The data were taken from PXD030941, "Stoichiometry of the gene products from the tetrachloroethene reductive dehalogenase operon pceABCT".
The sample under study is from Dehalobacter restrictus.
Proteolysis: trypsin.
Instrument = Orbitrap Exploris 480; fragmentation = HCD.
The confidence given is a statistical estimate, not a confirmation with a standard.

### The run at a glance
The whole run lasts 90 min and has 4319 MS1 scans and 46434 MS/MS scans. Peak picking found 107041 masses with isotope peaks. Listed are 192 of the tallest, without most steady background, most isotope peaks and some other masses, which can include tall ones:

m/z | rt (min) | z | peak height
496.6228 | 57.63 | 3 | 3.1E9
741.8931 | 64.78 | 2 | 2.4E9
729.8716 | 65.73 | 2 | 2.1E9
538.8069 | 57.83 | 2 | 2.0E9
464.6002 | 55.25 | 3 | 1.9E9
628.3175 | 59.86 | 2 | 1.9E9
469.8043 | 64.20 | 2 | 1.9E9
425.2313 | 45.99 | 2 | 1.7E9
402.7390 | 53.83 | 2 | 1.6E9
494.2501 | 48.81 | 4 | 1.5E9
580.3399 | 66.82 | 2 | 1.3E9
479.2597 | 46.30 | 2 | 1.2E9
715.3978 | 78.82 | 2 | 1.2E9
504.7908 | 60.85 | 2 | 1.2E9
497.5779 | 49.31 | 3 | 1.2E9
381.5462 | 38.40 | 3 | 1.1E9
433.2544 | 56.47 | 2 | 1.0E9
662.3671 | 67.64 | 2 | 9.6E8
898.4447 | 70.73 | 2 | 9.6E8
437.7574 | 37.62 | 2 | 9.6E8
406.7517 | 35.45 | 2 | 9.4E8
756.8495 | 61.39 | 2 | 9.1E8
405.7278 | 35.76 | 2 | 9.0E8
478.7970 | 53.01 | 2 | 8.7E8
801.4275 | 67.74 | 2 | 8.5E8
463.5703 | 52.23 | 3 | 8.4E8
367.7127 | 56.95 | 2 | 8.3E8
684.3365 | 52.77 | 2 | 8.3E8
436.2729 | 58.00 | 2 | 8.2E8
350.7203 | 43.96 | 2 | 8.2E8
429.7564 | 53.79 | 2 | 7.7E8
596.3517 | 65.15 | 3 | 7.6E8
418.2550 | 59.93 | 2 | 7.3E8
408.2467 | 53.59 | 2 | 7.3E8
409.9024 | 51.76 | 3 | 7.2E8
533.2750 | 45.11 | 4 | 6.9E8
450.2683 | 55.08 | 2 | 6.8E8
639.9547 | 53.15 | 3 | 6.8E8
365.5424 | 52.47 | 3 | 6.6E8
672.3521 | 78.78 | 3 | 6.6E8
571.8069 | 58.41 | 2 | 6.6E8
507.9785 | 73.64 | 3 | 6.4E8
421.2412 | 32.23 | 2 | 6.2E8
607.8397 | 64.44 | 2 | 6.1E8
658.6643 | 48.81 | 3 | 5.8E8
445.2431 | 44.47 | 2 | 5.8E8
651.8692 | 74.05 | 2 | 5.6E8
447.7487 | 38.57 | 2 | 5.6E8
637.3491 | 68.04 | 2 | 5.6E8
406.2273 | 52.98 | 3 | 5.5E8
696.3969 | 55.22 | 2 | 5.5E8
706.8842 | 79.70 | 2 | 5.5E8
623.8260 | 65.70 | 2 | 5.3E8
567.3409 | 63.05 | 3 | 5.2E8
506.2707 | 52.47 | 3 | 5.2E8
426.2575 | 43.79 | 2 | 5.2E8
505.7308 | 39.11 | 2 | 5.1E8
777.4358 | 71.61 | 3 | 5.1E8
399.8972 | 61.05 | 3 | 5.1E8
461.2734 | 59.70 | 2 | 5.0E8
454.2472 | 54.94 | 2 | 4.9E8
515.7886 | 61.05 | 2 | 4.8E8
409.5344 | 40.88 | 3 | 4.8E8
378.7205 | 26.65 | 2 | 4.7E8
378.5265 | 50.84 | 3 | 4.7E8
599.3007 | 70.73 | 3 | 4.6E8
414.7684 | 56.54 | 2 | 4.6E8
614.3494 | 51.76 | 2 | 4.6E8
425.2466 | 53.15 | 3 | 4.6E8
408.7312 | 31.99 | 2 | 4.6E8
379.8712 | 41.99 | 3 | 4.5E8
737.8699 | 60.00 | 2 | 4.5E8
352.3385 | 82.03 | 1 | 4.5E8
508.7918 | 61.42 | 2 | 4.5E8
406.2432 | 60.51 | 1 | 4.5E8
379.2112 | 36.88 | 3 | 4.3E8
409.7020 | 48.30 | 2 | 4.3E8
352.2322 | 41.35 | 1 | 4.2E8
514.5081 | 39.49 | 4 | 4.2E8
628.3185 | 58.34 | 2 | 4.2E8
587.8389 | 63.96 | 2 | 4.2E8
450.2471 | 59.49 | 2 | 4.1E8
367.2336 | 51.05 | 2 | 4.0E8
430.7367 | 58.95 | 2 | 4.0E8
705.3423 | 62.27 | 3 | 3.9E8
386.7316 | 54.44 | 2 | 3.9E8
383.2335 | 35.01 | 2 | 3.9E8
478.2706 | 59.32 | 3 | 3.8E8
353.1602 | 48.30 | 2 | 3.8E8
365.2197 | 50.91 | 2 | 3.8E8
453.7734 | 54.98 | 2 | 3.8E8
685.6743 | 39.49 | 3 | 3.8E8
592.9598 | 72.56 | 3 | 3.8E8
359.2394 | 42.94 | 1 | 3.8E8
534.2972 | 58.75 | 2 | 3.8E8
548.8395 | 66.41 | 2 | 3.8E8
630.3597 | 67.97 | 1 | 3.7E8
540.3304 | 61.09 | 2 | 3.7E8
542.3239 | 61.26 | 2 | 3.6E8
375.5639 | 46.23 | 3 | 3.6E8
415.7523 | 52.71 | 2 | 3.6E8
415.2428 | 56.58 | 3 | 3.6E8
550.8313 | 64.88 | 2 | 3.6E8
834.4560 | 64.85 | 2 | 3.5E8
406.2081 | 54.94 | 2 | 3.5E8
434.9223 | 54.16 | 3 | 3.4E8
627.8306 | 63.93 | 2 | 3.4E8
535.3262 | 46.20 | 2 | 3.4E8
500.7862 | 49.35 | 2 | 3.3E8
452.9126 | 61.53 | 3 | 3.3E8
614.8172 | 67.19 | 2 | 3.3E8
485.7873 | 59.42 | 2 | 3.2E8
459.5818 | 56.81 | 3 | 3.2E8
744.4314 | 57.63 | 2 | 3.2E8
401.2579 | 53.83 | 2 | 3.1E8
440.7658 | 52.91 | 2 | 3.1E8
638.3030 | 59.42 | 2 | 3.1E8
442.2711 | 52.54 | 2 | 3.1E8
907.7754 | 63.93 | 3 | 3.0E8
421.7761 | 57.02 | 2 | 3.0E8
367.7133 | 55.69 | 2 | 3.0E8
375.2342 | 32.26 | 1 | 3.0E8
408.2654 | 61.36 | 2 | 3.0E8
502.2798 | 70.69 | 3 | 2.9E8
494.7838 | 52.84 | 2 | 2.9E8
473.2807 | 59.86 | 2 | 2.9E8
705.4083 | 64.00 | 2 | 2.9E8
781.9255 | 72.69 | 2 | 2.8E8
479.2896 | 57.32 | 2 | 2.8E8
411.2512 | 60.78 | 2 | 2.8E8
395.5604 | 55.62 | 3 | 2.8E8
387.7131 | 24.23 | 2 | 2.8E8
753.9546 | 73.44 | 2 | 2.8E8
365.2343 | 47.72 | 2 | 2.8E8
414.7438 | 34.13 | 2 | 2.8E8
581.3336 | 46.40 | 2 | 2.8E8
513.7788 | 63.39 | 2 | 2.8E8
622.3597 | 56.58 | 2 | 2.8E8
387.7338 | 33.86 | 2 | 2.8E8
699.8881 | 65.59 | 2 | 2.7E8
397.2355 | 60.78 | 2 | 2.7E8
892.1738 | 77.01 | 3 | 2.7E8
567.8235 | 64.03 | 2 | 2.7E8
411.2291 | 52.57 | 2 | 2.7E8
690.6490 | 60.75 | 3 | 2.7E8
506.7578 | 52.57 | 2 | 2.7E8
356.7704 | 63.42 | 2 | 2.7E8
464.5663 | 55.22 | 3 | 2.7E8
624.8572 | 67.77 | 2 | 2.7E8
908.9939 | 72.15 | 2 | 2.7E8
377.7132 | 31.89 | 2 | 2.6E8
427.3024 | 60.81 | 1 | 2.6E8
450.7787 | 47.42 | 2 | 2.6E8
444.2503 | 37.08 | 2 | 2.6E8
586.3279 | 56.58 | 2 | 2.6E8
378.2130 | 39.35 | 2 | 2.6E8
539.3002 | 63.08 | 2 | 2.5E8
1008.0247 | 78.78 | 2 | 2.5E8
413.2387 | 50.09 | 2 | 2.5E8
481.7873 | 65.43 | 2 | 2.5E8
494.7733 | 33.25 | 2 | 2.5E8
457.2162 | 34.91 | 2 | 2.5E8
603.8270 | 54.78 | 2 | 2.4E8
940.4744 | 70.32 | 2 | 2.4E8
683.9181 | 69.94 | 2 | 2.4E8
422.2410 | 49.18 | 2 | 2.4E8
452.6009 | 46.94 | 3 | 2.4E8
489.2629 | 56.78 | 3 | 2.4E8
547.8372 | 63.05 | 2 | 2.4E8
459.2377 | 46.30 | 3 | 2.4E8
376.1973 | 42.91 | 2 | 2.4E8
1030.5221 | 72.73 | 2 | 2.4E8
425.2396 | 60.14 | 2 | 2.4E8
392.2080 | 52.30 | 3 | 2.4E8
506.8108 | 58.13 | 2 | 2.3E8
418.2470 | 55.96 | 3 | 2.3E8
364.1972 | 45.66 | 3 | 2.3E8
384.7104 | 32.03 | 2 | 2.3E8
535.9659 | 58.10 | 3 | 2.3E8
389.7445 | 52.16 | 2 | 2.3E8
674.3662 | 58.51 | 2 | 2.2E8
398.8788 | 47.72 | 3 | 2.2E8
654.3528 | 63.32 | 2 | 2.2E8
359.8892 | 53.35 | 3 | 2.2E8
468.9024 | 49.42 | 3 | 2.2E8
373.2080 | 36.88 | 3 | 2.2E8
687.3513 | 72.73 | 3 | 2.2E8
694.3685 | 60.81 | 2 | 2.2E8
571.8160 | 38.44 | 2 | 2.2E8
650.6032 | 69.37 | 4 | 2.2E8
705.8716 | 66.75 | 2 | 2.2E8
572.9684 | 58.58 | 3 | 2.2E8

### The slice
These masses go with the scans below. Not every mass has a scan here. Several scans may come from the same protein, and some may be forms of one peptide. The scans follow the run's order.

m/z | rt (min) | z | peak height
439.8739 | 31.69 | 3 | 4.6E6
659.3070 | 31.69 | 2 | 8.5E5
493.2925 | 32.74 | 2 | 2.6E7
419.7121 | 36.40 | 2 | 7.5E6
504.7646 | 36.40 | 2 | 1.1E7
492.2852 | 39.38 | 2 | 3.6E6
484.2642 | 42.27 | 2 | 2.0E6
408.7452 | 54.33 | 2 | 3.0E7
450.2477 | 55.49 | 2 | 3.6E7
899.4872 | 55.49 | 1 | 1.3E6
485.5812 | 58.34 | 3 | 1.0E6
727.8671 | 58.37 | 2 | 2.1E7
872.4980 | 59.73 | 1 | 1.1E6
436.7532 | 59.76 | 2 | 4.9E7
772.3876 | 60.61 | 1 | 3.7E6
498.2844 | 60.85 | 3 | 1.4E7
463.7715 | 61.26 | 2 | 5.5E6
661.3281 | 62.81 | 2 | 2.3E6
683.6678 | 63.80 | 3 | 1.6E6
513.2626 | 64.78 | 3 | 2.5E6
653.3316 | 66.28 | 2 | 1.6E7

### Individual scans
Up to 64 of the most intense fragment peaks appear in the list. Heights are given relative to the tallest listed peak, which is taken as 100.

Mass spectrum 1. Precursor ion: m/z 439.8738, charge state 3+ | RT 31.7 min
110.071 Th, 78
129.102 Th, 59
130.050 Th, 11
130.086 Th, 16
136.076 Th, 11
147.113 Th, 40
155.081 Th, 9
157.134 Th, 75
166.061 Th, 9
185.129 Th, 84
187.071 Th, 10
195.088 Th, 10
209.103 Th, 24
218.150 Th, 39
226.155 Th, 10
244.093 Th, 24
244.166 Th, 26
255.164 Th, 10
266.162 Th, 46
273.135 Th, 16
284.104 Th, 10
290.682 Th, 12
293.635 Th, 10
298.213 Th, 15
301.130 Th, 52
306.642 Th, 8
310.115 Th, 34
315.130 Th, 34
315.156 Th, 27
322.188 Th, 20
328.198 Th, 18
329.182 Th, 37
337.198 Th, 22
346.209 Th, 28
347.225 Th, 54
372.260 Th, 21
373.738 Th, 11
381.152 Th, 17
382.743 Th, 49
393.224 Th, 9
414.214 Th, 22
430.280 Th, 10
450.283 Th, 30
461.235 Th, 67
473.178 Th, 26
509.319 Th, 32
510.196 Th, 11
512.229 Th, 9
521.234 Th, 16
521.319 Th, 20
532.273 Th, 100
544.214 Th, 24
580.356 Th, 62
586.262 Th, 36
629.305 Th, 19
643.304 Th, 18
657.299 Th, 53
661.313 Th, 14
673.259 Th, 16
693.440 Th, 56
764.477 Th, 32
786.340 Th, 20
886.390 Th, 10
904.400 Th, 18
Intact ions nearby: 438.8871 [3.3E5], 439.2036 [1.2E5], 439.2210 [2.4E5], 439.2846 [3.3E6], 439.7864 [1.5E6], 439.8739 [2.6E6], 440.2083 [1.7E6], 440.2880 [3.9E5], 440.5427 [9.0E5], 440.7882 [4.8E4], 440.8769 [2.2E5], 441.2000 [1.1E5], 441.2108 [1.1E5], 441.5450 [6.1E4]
Top candidate: IYHGDAEADQAK
P(correct): 0.99
Peak labels:
110.071,H immonium
129.102,y1-H2O
130.086,y1-NH3
136.076,Y immonium
147.113,y1
218.150,y2
244.093,int. GDA
293.635,b5 2+
310.115,int. HGD
315.130,int. ADQ
328.198,y3-H2O
329.182,y3-NH3
346.209,y3
381.152,int. HGDA
414.214,b3
461.235,y4
473.178,int. YHGD
512.229,y10-H2O 2+
521.234,y10 2+
532.273,y5
586.262,b5
629.305,a6
643.304,y6-H2O
657.299,b6
661.313,y6
786.340,b7
886.390,y9-H2O
904.400,y9
Likely also present: LALAHKPK/2 at m/z 439.28, with b2 185.129, y2 244.166, b3 298.213, y3 372.260, y4 509.319, y5 580.356, y6 693.440, y7 764.477

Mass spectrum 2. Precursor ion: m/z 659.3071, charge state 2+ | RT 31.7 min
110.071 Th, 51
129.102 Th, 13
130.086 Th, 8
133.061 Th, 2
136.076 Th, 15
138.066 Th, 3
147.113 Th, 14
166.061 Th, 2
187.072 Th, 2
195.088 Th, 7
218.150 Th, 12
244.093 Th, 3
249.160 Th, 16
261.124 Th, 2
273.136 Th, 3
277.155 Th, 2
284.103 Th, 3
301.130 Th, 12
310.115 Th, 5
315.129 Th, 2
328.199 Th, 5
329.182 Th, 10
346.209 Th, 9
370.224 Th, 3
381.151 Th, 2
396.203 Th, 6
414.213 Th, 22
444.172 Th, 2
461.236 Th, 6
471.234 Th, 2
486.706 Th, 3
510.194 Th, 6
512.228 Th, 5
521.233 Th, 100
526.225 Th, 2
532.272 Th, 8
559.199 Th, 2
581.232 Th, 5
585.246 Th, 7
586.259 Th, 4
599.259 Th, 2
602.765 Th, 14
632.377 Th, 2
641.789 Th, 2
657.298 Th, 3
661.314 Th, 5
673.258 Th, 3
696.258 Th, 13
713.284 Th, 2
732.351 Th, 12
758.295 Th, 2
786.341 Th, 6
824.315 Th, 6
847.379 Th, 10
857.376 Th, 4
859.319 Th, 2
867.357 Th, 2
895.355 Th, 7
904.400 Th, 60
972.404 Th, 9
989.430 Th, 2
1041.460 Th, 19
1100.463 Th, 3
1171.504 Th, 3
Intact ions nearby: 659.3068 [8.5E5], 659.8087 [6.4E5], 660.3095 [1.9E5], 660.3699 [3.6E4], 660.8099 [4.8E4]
Same neutral mass as scan 1, at another charge and at about the same time. Recurring here: scan 1's y1, y2, y3, y4, y5, y6, y9 and y10 2+.
Top candidate: IYHGDAEADQAK
P(correct): 0.99
Peak labels:
110.071,H immonium
129.102,y1-H2O
130.086,y1-NH3
136.076,Y immonium
147.113,y1
187.072,int. DA
195.088,int. HG
218.150,y2
244.093,int. DQ
249.160,a2
273.136,int. YH-CO
277.155,b2
301.130,int. YH
310.115,int. HGD
315.129,int. ADQ
328.199,y3-H2O
329.182,y3-NH3
346.209,y3
381.151,int. HGDA
396.203,b3-H2O
414.213,b3
444.172,int. EADQ
461.236,y4
471.234,b4
486.706,b9 2+
512.228,y10-H2O 2+
521.233,y10 2+
532.272,y5
586.259,b5
602.765,y11 2+
657.298,b6
661.314,y6
732.351,y7
786.341,b7
847.379,y8
857.376,b8
904.400,y9
972.404,b9
1041.460,y10
1100.463,b10
1171.504,b11

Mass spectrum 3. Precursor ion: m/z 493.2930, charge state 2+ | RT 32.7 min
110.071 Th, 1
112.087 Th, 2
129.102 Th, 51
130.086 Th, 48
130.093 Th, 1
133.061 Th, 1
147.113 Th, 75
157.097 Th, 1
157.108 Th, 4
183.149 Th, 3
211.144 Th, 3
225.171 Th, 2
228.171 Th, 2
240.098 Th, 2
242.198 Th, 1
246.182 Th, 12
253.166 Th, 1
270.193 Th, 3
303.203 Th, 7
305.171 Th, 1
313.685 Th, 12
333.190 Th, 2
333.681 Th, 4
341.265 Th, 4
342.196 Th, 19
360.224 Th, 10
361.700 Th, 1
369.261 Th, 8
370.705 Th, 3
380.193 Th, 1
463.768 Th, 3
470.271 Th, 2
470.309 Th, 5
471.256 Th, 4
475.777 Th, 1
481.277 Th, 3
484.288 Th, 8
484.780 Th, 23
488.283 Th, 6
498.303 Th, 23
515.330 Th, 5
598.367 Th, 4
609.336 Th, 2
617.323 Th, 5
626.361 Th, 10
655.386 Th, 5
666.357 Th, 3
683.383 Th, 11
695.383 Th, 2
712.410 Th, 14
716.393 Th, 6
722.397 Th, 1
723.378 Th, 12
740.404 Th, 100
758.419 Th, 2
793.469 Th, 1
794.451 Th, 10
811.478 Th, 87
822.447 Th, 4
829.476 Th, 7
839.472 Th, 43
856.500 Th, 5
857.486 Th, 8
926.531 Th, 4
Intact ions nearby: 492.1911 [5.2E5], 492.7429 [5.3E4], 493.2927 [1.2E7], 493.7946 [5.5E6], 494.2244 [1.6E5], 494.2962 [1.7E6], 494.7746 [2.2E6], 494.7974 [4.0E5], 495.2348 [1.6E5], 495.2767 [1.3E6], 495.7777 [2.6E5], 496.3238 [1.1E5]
Top candidate: RLVEQGGVK
P(correct): 0.99
Peak labels:
112.087,R-NH3 immonium
129.102,y1-H2O
130.086,y1-NH3
147.113,y1
157.097,int. GV
228.171,y2-H2O
242.198,a2
246.182,y2
253.166,b2-NH3
270.193,b2
303.203,y3
305.171,b5-NH3 2+
313.685,b5 2+
333.190,b6-H2O 2+
333.681,b6-NH3 2+
341.265,a3
342.196,b6 2+
360.224,y4
361.700,b7-H2O 2+
369.261,b3
370.705,b7 2+
470.309,a4
471.256,y5-NH3
481.277,b4-NH3
484.288,precursor-H2O 2+
484.780,precursor-NH3 2+
488.283,y5
498.303,b4
598.367,a5
609.336,b5-NH3
617.323,y6
626.361,b5
655.386,a6
666.357,b6-NH3
683.383,b6
712.410,a7
716.393,y7
722.397,b7-H2O
723.378,b7-NH3
740.404,b7
811.478,a8
822.447,b8-NH3
829.476,y8
839.472,b8

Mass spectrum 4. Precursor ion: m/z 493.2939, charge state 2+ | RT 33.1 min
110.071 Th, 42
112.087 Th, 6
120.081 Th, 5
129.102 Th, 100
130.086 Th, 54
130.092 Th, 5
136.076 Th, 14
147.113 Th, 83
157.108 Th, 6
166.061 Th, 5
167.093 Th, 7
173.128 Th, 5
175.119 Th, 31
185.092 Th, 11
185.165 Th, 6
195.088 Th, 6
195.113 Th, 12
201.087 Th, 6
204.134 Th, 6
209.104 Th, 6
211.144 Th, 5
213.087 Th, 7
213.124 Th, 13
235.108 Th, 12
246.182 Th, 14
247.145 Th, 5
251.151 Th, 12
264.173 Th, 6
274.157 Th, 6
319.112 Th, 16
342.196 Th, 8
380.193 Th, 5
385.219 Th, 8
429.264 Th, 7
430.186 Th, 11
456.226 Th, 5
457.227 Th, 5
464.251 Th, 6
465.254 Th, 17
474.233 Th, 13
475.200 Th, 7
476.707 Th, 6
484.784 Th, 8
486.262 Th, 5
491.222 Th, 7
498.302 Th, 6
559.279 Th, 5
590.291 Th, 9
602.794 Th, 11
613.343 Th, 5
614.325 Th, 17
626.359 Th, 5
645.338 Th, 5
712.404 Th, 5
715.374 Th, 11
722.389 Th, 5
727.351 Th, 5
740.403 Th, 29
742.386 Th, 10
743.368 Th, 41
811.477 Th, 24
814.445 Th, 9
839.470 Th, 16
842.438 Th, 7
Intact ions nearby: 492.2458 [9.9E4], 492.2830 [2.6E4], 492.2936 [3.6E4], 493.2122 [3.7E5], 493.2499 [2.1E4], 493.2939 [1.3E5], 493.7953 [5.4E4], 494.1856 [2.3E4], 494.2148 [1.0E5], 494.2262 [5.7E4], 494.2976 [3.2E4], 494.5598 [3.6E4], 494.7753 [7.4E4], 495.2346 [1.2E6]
The same precursor as scan 3 and at about the same time. Recurring here: scan 3's b4, b5, b6 2+, b7, b8, y1 and y2.
Top candidate: RLVEQGGVK
P(correct): 0.98
Peak labels:
112.087,R-NH3 immonium
129.102,y1-H2O
130.086,y1-NH3
147.113,y1
246.182,y2
342.196,b6 2+
484.784,precursor-NH3 2+
498.302,b4
626.359,b5
712.404,a7
722.389,b7-H2O
740.403,b7
811.477,a8
839.470,b8

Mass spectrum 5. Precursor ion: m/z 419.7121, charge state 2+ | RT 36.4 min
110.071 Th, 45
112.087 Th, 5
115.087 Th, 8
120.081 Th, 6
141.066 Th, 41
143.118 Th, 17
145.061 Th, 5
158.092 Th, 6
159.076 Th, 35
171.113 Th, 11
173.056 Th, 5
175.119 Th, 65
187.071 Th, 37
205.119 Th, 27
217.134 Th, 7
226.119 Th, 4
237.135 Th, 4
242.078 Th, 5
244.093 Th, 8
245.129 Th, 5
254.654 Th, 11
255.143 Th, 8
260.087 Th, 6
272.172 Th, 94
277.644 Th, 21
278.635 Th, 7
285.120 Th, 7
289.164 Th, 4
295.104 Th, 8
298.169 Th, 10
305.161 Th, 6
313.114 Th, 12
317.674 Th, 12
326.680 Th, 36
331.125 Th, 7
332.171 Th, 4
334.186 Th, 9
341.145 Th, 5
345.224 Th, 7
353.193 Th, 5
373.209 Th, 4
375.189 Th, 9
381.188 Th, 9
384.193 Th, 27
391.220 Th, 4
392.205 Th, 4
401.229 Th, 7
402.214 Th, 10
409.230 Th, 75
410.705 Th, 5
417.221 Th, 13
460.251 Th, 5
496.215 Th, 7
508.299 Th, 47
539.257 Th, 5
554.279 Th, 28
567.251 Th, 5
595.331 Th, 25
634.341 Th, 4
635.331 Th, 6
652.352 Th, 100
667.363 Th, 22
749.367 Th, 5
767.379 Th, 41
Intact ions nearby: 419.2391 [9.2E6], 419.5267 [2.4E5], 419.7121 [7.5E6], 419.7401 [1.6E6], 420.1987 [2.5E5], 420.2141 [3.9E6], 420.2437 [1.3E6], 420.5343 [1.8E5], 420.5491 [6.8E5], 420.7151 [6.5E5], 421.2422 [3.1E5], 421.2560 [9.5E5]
Top candidate: ADGSVHPR
P(correct): 0.99
Peak labels:
110.071,H immonium
112.087,R-NH3 immonium
145.061,int. GS
158.092,y1-NH3
159.076,a2
173.056,int. DG
175.119,y1
187.071,b2
237.135,int. VH
242.078,int. DGS-H2O
244.093,b3
254.654,y4 2+
255.143,y2-NH3
260.087,int. DGS
272.172,y2
289.164,y5-H2O 2+
298.169,y5 2+
313.114,b4-H2O
317.674,y6-H2O 2+
326.680,y6 2+
331.125,b4
334.186,int. VHP
375.189,y7-H2O 2+
381.188,int. GSVH
384.193,y7 2+
391.220,y3-H2O
392.205,y3-NH3
409.230,y3
410.705,precursor-H2O 2+
508.299,y4
539.257,a6
567.251,b6
595.331,y5
634.341,y6-H2O
635.331,y6-NH3
652.352,y6
749.367,y7-H2O
767.379,y7

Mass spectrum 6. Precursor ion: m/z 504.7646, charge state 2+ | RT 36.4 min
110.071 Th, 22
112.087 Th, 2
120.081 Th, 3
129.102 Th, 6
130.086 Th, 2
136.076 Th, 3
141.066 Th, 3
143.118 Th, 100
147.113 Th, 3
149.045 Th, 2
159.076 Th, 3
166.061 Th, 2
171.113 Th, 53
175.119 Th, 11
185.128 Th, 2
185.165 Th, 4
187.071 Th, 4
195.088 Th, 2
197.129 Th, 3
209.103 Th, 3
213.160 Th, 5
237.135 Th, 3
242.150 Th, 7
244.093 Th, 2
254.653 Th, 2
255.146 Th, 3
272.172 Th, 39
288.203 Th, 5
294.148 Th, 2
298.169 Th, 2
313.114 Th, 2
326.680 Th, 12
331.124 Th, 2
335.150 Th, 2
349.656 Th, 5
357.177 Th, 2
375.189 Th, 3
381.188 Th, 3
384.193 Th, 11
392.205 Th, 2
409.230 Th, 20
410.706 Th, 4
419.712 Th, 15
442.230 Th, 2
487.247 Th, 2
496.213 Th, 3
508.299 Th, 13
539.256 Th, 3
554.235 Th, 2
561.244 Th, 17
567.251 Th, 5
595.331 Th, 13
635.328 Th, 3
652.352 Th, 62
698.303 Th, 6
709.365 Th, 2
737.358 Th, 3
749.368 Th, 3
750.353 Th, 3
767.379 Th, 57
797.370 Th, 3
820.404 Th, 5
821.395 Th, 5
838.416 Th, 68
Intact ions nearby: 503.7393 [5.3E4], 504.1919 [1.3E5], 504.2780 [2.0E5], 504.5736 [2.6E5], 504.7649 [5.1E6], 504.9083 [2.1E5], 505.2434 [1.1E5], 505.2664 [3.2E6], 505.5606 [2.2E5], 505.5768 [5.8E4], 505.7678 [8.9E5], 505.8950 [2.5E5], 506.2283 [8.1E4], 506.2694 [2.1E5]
Compared with scan 5, this peptide measures about 170.10 Da heavier. The two peak together, so the shorter may have broken off the longer in the ion source. Recurring here: that scan's y3, y4, y5, y5 2+, y6, y6 2+, y7 and y7 2+. Moved by the same mass: scan 5's b2 to 357.177 (b4 here), b6 to 737.358 (b8 here).
Top candidate: GLADGSVHPR
P(correct): 0.99
Peak labels:
110.071,H immonium
112.087,R-NH3 immonium
143.118,a2
159.076,int. AD-CO
171.113,b2
175.119,y1
185.128,int. LA
187.071,int. AD
237.135,int. VH
242.150,b3
244.093,int. ADG
255.146,y2-NH3
272.172,y2
298.169,y5 2+
326.680,y6 2+
331.124,int. ADGS
357.177,b4
375.189,y7-H2O 2+
381.188,int. GSVH
384.193,y7 2+
392.205,y3-NH3
409.230,y3
410.706,y8-H2O 2+
419.712,y8 2+
508.299,y4
595.331,y5
635.328,y6-NH3
652.352,y6
709.365,a8
737.358,b8
749.368,y7-H2O
750.353,y7-NH3
767.379,y7
820.404,y8-H2O
821.395,y8-NH3
838.416,y8

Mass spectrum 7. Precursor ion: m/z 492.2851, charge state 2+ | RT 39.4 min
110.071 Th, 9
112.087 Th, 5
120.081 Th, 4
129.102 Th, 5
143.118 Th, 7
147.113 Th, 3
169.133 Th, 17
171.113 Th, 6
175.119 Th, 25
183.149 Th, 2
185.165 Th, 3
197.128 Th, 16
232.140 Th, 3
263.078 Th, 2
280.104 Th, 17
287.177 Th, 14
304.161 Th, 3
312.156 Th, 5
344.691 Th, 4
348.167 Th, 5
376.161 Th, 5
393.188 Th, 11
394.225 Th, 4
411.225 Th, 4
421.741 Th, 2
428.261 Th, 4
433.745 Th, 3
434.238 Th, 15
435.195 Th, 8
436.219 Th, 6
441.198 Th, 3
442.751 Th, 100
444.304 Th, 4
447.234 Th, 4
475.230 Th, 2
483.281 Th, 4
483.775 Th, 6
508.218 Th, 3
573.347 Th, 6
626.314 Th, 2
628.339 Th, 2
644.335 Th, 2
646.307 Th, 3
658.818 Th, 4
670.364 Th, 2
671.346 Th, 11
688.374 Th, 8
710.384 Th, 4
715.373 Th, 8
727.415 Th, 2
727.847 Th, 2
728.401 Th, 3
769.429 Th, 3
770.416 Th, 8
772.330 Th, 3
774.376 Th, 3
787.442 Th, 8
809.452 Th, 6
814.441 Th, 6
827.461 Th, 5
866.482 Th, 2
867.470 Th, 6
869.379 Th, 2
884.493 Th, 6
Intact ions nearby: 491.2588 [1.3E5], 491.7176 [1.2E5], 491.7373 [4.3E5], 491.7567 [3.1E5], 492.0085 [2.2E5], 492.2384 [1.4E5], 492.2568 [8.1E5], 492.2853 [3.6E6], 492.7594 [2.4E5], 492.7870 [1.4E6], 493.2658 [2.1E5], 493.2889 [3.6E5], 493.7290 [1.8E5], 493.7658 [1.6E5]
Top candidate: VPVDEIRR
P(correct): 0.99
Peak labels:
112.087,R-NH3 immonium
169.133,a2
175.119,y1
197.128,b2
287.177,y4 2+
312.156,int. PVD
344.691,y5 2+
394.225,y6 2+
411.225,b4
433.745,y7-H2O 2+
434.238,y7-NH3 2+
441.198,int. PVDE
442.751,y7 2+
444.304,y3
483.281,precursor-H2O 2+
483.775,precursor-NH3 2+
573.347,y4
670.364,y5-H2O
671.346,y5-NH3
688.374,y5
710.384,int. PVDEIR
769.429,y6-H2O
770.416,y6-NH3
787.442,y6
809.452,b7
866.482,y7-H2O
867.470,y7-NH3
884.493,y7

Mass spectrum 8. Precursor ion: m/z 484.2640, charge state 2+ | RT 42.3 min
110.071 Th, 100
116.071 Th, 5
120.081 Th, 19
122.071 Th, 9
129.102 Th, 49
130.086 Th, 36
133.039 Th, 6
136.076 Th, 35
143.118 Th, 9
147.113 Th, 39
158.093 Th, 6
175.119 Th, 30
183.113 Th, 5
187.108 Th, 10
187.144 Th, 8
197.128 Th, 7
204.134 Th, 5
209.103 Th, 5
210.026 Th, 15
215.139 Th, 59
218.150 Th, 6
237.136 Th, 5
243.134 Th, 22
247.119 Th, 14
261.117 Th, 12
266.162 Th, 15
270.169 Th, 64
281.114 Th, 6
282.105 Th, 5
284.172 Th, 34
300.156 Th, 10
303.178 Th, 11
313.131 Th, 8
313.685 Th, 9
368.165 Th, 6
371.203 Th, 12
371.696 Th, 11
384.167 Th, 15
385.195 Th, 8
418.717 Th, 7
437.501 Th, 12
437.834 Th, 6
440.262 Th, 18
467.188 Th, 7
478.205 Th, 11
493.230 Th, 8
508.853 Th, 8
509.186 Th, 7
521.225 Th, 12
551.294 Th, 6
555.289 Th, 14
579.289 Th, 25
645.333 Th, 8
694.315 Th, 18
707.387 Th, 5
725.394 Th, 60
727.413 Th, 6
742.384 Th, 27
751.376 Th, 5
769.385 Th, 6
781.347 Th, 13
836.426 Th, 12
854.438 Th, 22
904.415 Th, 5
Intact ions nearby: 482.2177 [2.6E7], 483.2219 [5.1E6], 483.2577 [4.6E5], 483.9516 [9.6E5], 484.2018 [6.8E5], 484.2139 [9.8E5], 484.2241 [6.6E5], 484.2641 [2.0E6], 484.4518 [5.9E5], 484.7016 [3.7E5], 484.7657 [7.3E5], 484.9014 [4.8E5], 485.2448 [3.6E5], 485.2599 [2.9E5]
Top candidate: LEGLDGVHK
P(correct): 0.99
Peak labels:
110.071,H immonium
129.102,y1-H2O
130.086,y1-NH3
147.113,y1
215.139,a2
237.136,int. VH
243.134,b2
266.162,y2-H2O
284.172,y2
300.156,b3
418.717,y8-H2O 2+
440.262,y4
555.289,y5
707.387,y7-H2O
725.394,y7
836.426,y8-H2O
854.438,y8

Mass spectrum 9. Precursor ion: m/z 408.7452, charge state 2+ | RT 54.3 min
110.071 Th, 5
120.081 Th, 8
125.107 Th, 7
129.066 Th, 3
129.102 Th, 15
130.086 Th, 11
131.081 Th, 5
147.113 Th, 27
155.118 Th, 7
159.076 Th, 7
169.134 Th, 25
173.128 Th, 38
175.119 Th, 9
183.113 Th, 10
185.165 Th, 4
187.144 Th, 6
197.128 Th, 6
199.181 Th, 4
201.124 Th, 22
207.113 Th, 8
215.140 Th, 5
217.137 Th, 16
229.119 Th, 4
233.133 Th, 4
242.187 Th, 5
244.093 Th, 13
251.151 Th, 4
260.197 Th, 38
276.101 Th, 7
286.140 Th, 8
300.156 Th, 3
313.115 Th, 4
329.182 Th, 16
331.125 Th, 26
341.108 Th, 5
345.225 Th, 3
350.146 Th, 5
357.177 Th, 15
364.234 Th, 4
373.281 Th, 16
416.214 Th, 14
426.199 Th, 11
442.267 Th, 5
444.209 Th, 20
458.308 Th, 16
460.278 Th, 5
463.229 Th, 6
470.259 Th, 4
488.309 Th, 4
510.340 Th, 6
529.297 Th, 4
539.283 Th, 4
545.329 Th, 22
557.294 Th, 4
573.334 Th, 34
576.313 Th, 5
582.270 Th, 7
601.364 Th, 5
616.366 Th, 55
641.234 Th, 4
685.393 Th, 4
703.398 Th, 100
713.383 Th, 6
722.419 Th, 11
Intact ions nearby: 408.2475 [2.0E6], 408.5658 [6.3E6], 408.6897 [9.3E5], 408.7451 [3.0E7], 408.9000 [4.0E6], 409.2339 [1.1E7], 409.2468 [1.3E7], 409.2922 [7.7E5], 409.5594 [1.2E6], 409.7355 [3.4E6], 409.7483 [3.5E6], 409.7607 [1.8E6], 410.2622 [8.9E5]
Top candidate: LSAGDILK
P(correct): 0.99
Peak labels:
129.066,int. AG
129.102,y1-H2O
130.086,y1-NH3
131.081,int. SA-CO
147.113,y1
159.076,int. SA
173.128,a2
183.113,b2-H2O
201.124,b2
229.119,int. DI
242.187,y2-H2O
244.093,int. AGD
260.197,y2
286.140,int. GDI
329.182,b4
331.125,int. SAGD
357.177,int. AGDI
373.281,y3
416.214,a5
426.199,b5-H2O
444.209,b5
488.309,y4
529.297,a6
539.283,b6-H2O
545.329,y5
557.294,b6
616.366,y6
685.393,y7-H2O
703.398,y7

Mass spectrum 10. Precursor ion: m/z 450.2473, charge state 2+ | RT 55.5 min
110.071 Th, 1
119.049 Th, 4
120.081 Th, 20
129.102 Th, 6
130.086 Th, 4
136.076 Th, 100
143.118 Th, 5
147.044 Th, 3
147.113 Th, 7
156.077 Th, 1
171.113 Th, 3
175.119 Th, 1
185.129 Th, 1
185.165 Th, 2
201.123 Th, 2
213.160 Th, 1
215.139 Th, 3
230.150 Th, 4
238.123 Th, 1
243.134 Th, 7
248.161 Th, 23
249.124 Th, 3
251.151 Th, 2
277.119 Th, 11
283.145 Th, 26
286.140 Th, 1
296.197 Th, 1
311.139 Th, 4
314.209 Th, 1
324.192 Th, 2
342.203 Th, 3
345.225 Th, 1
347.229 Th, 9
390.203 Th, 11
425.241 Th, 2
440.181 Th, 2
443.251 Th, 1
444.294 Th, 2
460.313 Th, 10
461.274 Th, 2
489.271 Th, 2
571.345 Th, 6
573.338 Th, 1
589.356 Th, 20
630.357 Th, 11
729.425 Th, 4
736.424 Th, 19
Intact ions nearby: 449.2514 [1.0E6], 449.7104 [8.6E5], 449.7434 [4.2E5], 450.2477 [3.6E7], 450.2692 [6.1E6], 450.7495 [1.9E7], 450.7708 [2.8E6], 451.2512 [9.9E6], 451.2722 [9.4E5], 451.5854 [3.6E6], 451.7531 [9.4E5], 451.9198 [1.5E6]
Top candidate: YFELVTK
P(correct): 0.99
Peak labels:
120.081,F immonium
129.102,y1-H2O
130.086,y1-NH3
136.076,Y immonium
147.113,y1
185.165,int. LV-CO
201.123,int. VT
213.160,int. LV
215.139,int. EL-CO
230.150,y2-H2O
243.134,int. EL
248.161,y2
249.124,int. FE-CO
277.119,int. FE
283.145,a2
296.197,int. LVT-H2O
311.139,b2
314.209,int. LVT
324.192,int. ELV-H2O
342.203,int. ELV
347.229,y3
390.203,int. FEL
440.181,b3
443.251,int. ELVT
460.313,y4
489.271,int. FELV
571.345,y5-H2O
589.356,y5
736.424,y6

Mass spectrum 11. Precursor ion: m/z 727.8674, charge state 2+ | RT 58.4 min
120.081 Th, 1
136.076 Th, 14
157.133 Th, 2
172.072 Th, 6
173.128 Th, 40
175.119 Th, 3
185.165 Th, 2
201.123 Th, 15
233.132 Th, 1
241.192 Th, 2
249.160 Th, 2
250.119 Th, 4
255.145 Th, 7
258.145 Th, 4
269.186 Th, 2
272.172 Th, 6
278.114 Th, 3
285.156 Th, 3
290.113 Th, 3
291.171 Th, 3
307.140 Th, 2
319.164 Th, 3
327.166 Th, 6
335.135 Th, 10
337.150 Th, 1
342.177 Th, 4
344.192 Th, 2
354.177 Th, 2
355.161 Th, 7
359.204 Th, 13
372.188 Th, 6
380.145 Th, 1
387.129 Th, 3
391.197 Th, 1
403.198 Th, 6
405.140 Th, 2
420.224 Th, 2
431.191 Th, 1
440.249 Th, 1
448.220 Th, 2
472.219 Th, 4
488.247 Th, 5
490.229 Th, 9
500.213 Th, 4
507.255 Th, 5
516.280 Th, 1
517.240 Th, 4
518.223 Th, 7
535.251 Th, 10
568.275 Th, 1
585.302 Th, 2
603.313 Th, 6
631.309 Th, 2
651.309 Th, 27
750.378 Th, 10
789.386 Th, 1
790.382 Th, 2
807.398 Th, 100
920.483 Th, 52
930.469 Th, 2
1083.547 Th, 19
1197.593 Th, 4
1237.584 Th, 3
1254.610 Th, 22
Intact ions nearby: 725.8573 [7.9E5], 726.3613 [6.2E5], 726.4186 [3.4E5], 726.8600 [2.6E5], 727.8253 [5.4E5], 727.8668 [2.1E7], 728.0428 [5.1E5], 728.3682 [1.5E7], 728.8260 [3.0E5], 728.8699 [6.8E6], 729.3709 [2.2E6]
Top candidate: SLGNYIGVYESPR
P(correct): 0.99
Peak labels:
136.076,Y immonium
172.072,int. GN
173.128,a2
175.119,y1
201.123,b2
250.119,int. NY-CO
255.145,y2-NH3
258.145,b3
272.172,y2
278.114,int. NY
285.156,int. LGN
335.135,int. GNY
342.177,y3-NH3
344.192,a4
354.177,b4-H2O
355.161,b4-NH3
359.204,y3
372.188,b4
380.145,int. YES
391.197,int. NYI
448.220,int. LGNY
488.247,y4
507.255,a5
517.240,b5-H2O
518.223,b5-NH3
535.251,b5
631.309,b6-NH3
651.309,y5
750.378,y6
789.386,y7-H2O
807.398,y7
920.483,y8
1083.547,y9
1197.593,y10
1237.584,y11-NH3
1254.610,y11

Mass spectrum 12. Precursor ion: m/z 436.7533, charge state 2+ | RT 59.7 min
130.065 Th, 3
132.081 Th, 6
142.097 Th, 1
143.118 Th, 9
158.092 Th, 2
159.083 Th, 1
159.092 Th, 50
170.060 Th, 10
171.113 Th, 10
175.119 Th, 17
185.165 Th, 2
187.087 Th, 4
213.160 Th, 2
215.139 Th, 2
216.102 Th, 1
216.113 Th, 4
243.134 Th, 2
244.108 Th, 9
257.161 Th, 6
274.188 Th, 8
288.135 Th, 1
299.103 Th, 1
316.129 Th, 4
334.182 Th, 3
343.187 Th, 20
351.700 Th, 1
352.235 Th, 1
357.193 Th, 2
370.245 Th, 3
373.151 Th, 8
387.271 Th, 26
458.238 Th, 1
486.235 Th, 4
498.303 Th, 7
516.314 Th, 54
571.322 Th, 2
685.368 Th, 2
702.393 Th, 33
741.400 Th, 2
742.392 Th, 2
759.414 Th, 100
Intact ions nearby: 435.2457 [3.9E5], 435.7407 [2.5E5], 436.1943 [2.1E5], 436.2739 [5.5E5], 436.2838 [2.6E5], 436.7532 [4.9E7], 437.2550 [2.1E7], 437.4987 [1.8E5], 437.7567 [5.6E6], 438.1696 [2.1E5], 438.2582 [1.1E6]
Top candidate: LGWEIVR
P(correct): 0.95
Peak labels:
143.118,a2
158.092,y1-NH3
159.092,W immonium
171.113,b2
175.119,y1
185.165,int. IV-CO
213.160,int. IV
215.139,int. EI-CO
216.113,int. GW-CO
243.134,int. EI
244.108,int. GW
257.161,y2-NH3
274.188,y2
288.135,int. WE-CO
316.129,int. WE
343.187,y5-NH3 2+
351.700,y5 2+
357.193,b3
370.245,y3-NH3
373.151,int. GWE
387.271,y3
458.238,a4
486.235,b4
498.303,y4-H2O
516.314,y4
685.368,y5-NH3
702.393,y5
741.400,y6-H2O
742.392,y6-NH3
759.414,y6

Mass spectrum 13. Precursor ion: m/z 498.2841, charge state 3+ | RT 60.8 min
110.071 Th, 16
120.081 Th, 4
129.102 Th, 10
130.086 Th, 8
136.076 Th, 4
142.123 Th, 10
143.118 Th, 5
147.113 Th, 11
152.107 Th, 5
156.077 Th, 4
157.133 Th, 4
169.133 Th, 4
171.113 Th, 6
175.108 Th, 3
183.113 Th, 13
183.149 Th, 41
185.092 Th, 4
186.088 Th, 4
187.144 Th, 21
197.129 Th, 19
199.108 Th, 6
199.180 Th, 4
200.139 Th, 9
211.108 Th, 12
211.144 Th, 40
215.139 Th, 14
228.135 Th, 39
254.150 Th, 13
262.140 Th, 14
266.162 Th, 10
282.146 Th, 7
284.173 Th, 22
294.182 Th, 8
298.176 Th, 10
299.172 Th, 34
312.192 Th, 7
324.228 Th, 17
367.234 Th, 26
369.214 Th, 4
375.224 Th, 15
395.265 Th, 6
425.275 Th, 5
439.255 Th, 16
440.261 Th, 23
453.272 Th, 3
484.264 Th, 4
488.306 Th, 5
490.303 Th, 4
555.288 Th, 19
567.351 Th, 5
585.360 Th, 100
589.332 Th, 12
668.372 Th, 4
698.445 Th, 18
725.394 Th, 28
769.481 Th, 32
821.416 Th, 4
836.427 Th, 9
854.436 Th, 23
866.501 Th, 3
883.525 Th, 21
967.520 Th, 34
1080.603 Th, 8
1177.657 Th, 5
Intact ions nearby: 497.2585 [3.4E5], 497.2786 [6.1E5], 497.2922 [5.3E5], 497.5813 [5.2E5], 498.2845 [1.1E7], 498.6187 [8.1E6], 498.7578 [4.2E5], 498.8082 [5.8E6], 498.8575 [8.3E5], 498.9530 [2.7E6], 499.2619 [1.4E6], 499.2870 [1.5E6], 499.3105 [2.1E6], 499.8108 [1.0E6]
Relative to scan 8, the neutral mass is about 525.32 Da heavier. Shared peaks include that scan's y1, y2, y4, y5, y7 and y8.
Top candidate: LTTPILEGLDGVHK
P(correct): 0.99
Peak labels:
110.071,H immonium
129.102,y1-H2O
130.086,y1-NH3
147.113,y1
187.144,a2
197.129,b2-H2O
215.139,b2
266.162,y2-H2O
284.173,y2
294.182,int. TPI-H2O
298.176,b3-H2O
312.192,int. TPI
324.228,int. PIL
425.275,int. TPIL
440.261,y4
453.272,int. PILE
484.264,y9 2+
555.288,y5
589.332,y11 2+
668.372,y6
725.394,y7
836.427,y8-H2O
854.436,y8
967.520,y9
1080.603,y10
1177.657,y11

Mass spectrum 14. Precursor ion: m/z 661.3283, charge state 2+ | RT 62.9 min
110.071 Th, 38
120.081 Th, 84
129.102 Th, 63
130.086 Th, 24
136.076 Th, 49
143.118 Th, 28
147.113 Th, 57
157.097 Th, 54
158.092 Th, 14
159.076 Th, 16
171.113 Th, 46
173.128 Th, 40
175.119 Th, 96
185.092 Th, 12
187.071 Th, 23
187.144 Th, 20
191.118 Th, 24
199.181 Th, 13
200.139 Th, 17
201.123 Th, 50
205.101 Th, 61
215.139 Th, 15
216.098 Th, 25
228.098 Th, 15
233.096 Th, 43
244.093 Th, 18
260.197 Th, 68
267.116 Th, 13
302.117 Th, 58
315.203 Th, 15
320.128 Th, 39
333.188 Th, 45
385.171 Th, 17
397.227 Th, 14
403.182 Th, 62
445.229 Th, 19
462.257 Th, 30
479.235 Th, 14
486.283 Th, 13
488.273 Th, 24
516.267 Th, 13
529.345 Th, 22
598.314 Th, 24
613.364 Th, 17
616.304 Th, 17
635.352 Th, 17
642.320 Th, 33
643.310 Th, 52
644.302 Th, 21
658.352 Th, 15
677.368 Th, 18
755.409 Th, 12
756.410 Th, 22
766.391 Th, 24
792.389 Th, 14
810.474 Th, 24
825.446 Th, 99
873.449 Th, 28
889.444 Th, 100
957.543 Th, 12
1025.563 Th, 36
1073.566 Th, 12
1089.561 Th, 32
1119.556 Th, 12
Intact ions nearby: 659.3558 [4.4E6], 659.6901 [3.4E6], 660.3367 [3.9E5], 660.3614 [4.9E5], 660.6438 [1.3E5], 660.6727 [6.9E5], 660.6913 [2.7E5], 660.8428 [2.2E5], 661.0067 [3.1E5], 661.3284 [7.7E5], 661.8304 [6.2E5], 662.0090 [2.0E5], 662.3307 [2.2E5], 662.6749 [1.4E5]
Top candidate: TMSLPDELM(+15.99)IR
P(correct): 0.99
Peak labels:
158.092,y1-NH3
175.119,y1
205.101,a2
233.096,b2
302.117,b3-H2O
320.128,b3
445.229,y7 2+
613.364,y5-CH4SO
677.368,y5
792.389,y6
825.446,y7-CH4SO
889.444,y7
1025.563,y9-CH4SO
1089.561,y9

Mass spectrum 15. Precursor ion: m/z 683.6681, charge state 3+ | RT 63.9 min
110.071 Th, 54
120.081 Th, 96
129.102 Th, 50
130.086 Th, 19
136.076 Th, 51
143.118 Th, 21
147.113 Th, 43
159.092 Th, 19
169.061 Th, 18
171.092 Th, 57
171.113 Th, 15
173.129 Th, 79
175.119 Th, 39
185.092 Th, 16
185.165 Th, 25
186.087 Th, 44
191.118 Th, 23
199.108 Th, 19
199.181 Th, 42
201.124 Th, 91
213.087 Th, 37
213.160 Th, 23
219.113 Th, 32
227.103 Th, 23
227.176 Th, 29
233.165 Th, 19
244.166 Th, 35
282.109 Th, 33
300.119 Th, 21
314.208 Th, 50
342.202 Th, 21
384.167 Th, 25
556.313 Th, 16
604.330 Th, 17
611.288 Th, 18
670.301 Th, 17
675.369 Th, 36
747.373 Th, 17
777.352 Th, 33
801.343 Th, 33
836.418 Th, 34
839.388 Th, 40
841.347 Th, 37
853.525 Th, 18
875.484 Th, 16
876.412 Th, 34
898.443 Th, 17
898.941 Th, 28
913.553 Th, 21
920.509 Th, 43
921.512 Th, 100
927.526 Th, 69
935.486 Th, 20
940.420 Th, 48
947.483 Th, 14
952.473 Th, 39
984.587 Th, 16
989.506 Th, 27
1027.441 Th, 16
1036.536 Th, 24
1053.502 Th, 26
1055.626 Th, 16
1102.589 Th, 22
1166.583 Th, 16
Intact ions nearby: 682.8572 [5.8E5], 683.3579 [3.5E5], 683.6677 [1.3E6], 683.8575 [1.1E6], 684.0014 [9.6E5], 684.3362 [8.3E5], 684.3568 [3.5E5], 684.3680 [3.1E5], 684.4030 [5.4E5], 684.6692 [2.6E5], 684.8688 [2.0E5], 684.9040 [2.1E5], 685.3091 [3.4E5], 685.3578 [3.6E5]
Top candidate: KEAPDEMPEFSLAELGASK
P(correct): 0.90
Peak labels:
120.081,F immonium
129.102,y1-H2O
130.086,y1-NH3
147.113,y1
604.330,y6
670.301,b6
675.369,y7
801.343,b7
875.484,y9
1027.441,b9

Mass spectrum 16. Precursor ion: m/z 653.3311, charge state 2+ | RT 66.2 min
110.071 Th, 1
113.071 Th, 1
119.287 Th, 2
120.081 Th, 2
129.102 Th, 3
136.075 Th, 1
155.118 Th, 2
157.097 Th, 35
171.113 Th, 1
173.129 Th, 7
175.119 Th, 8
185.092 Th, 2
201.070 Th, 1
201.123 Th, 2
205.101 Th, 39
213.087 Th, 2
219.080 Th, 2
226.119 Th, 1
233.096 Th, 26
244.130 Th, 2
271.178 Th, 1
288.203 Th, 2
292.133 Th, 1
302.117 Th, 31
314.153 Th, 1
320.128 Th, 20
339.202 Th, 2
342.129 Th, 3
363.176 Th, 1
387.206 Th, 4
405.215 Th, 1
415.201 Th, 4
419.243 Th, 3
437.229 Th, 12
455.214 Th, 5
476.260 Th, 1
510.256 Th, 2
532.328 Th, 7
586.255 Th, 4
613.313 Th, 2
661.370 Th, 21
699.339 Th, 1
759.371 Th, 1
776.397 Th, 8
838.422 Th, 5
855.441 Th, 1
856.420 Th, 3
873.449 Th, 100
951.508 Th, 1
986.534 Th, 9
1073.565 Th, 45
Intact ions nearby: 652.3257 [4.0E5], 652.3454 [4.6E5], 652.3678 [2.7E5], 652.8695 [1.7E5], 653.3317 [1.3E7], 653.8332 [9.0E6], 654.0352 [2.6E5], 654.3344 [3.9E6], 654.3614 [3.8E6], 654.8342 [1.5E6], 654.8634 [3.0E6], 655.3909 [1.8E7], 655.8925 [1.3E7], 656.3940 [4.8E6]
Compared with scan 14, this peptide measures about 15.99 Da lighter. Recurring here: that scan's b2, b3 and y1. Moved by the same mass, divided by the ion's charge: that scan's y5 to 661.370, y6 to 776.397, y7 to 873.449, y7 2+ to 437.229, y9 to 1073.565.
Top candidate: TMSLPDELMIR
P(correct): 0.99
Peak labels:
173.129,int. SL-CO
175.119,y1
185.092,int. PD-CO
201.070,int. MS-H2O
201.123,int. SL
205.101,a2
213.087,int. PD
219.080,int. MS
233.096,b2
271.178,y2-NH3
288.203,y2
292.133,a3
302.117,b3-H2O
320.128,b3
342.129,int. PDE
415.201,b4-H2O
419.243,y3
437.229,y7 2+
455.214,int. LPDE
532.328,y4
586.255,int. PDELM
661.370,y5
699.339,int. PDELMI
759.371,y6-NH3
776.397,y6
855.441,y7-H2O
856.420,y7-NH3
873.449,y7
986.534,y8
1073.565,y9

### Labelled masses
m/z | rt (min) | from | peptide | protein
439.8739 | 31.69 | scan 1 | IYHGDAEADQAK | tyrS
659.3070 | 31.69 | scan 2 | IYHGDAEADQAK | tyrS
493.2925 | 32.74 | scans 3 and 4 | RLVEQGGVK | tyrS
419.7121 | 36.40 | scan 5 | ADGSVHPR | tyrS
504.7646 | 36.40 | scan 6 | GLADGSVHPR | tyrS
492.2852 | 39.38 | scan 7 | VPVDEIRR | tyrS
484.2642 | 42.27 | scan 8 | LEGLDGVHK | tyrS
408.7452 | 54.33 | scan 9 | LSAGDILK | tyrS
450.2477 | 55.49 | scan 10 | YFELVTK | tyrS
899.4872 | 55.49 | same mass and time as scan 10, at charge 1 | YFELVTK | tyrS
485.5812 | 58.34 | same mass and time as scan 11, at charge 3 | SLGNYIGVYESPR | tyrS
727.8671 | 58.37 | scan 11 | SLGNYIGVYESPR | tyrS
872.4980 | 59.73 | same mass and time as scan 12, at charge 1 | LGWEIVR | tyrS
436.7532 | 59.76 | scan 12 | LGWEIVR | tyrS
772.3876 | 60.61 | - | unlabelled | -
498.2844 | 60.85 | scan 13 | LTTPILEGLDGVHK | tyrS
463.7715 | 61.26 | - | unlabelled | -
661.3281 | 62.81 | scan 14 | TMSLPDELM(+15.99)IR | tyrS
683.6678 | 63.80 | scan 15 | KEAPDEMPEFSLAELGASK | tyrS
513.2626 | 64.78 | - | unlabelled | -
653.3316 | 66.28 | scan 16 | TMSLPDELMIR | tyrS

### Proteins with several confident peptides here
- Scans 1, 2, 3, 4, 5, 6, 7, 8, 9, 10, 11, 12, 13, 14, 15 and 16: 13 peptides of Tyrosine--tRNA ligase (tyrS, A0A857DPG7). These scans cover residues 230-243, 247-259, 265-290, 294-303, 309-327, 337-355, 379-387 and 402-409 of its 420 residues.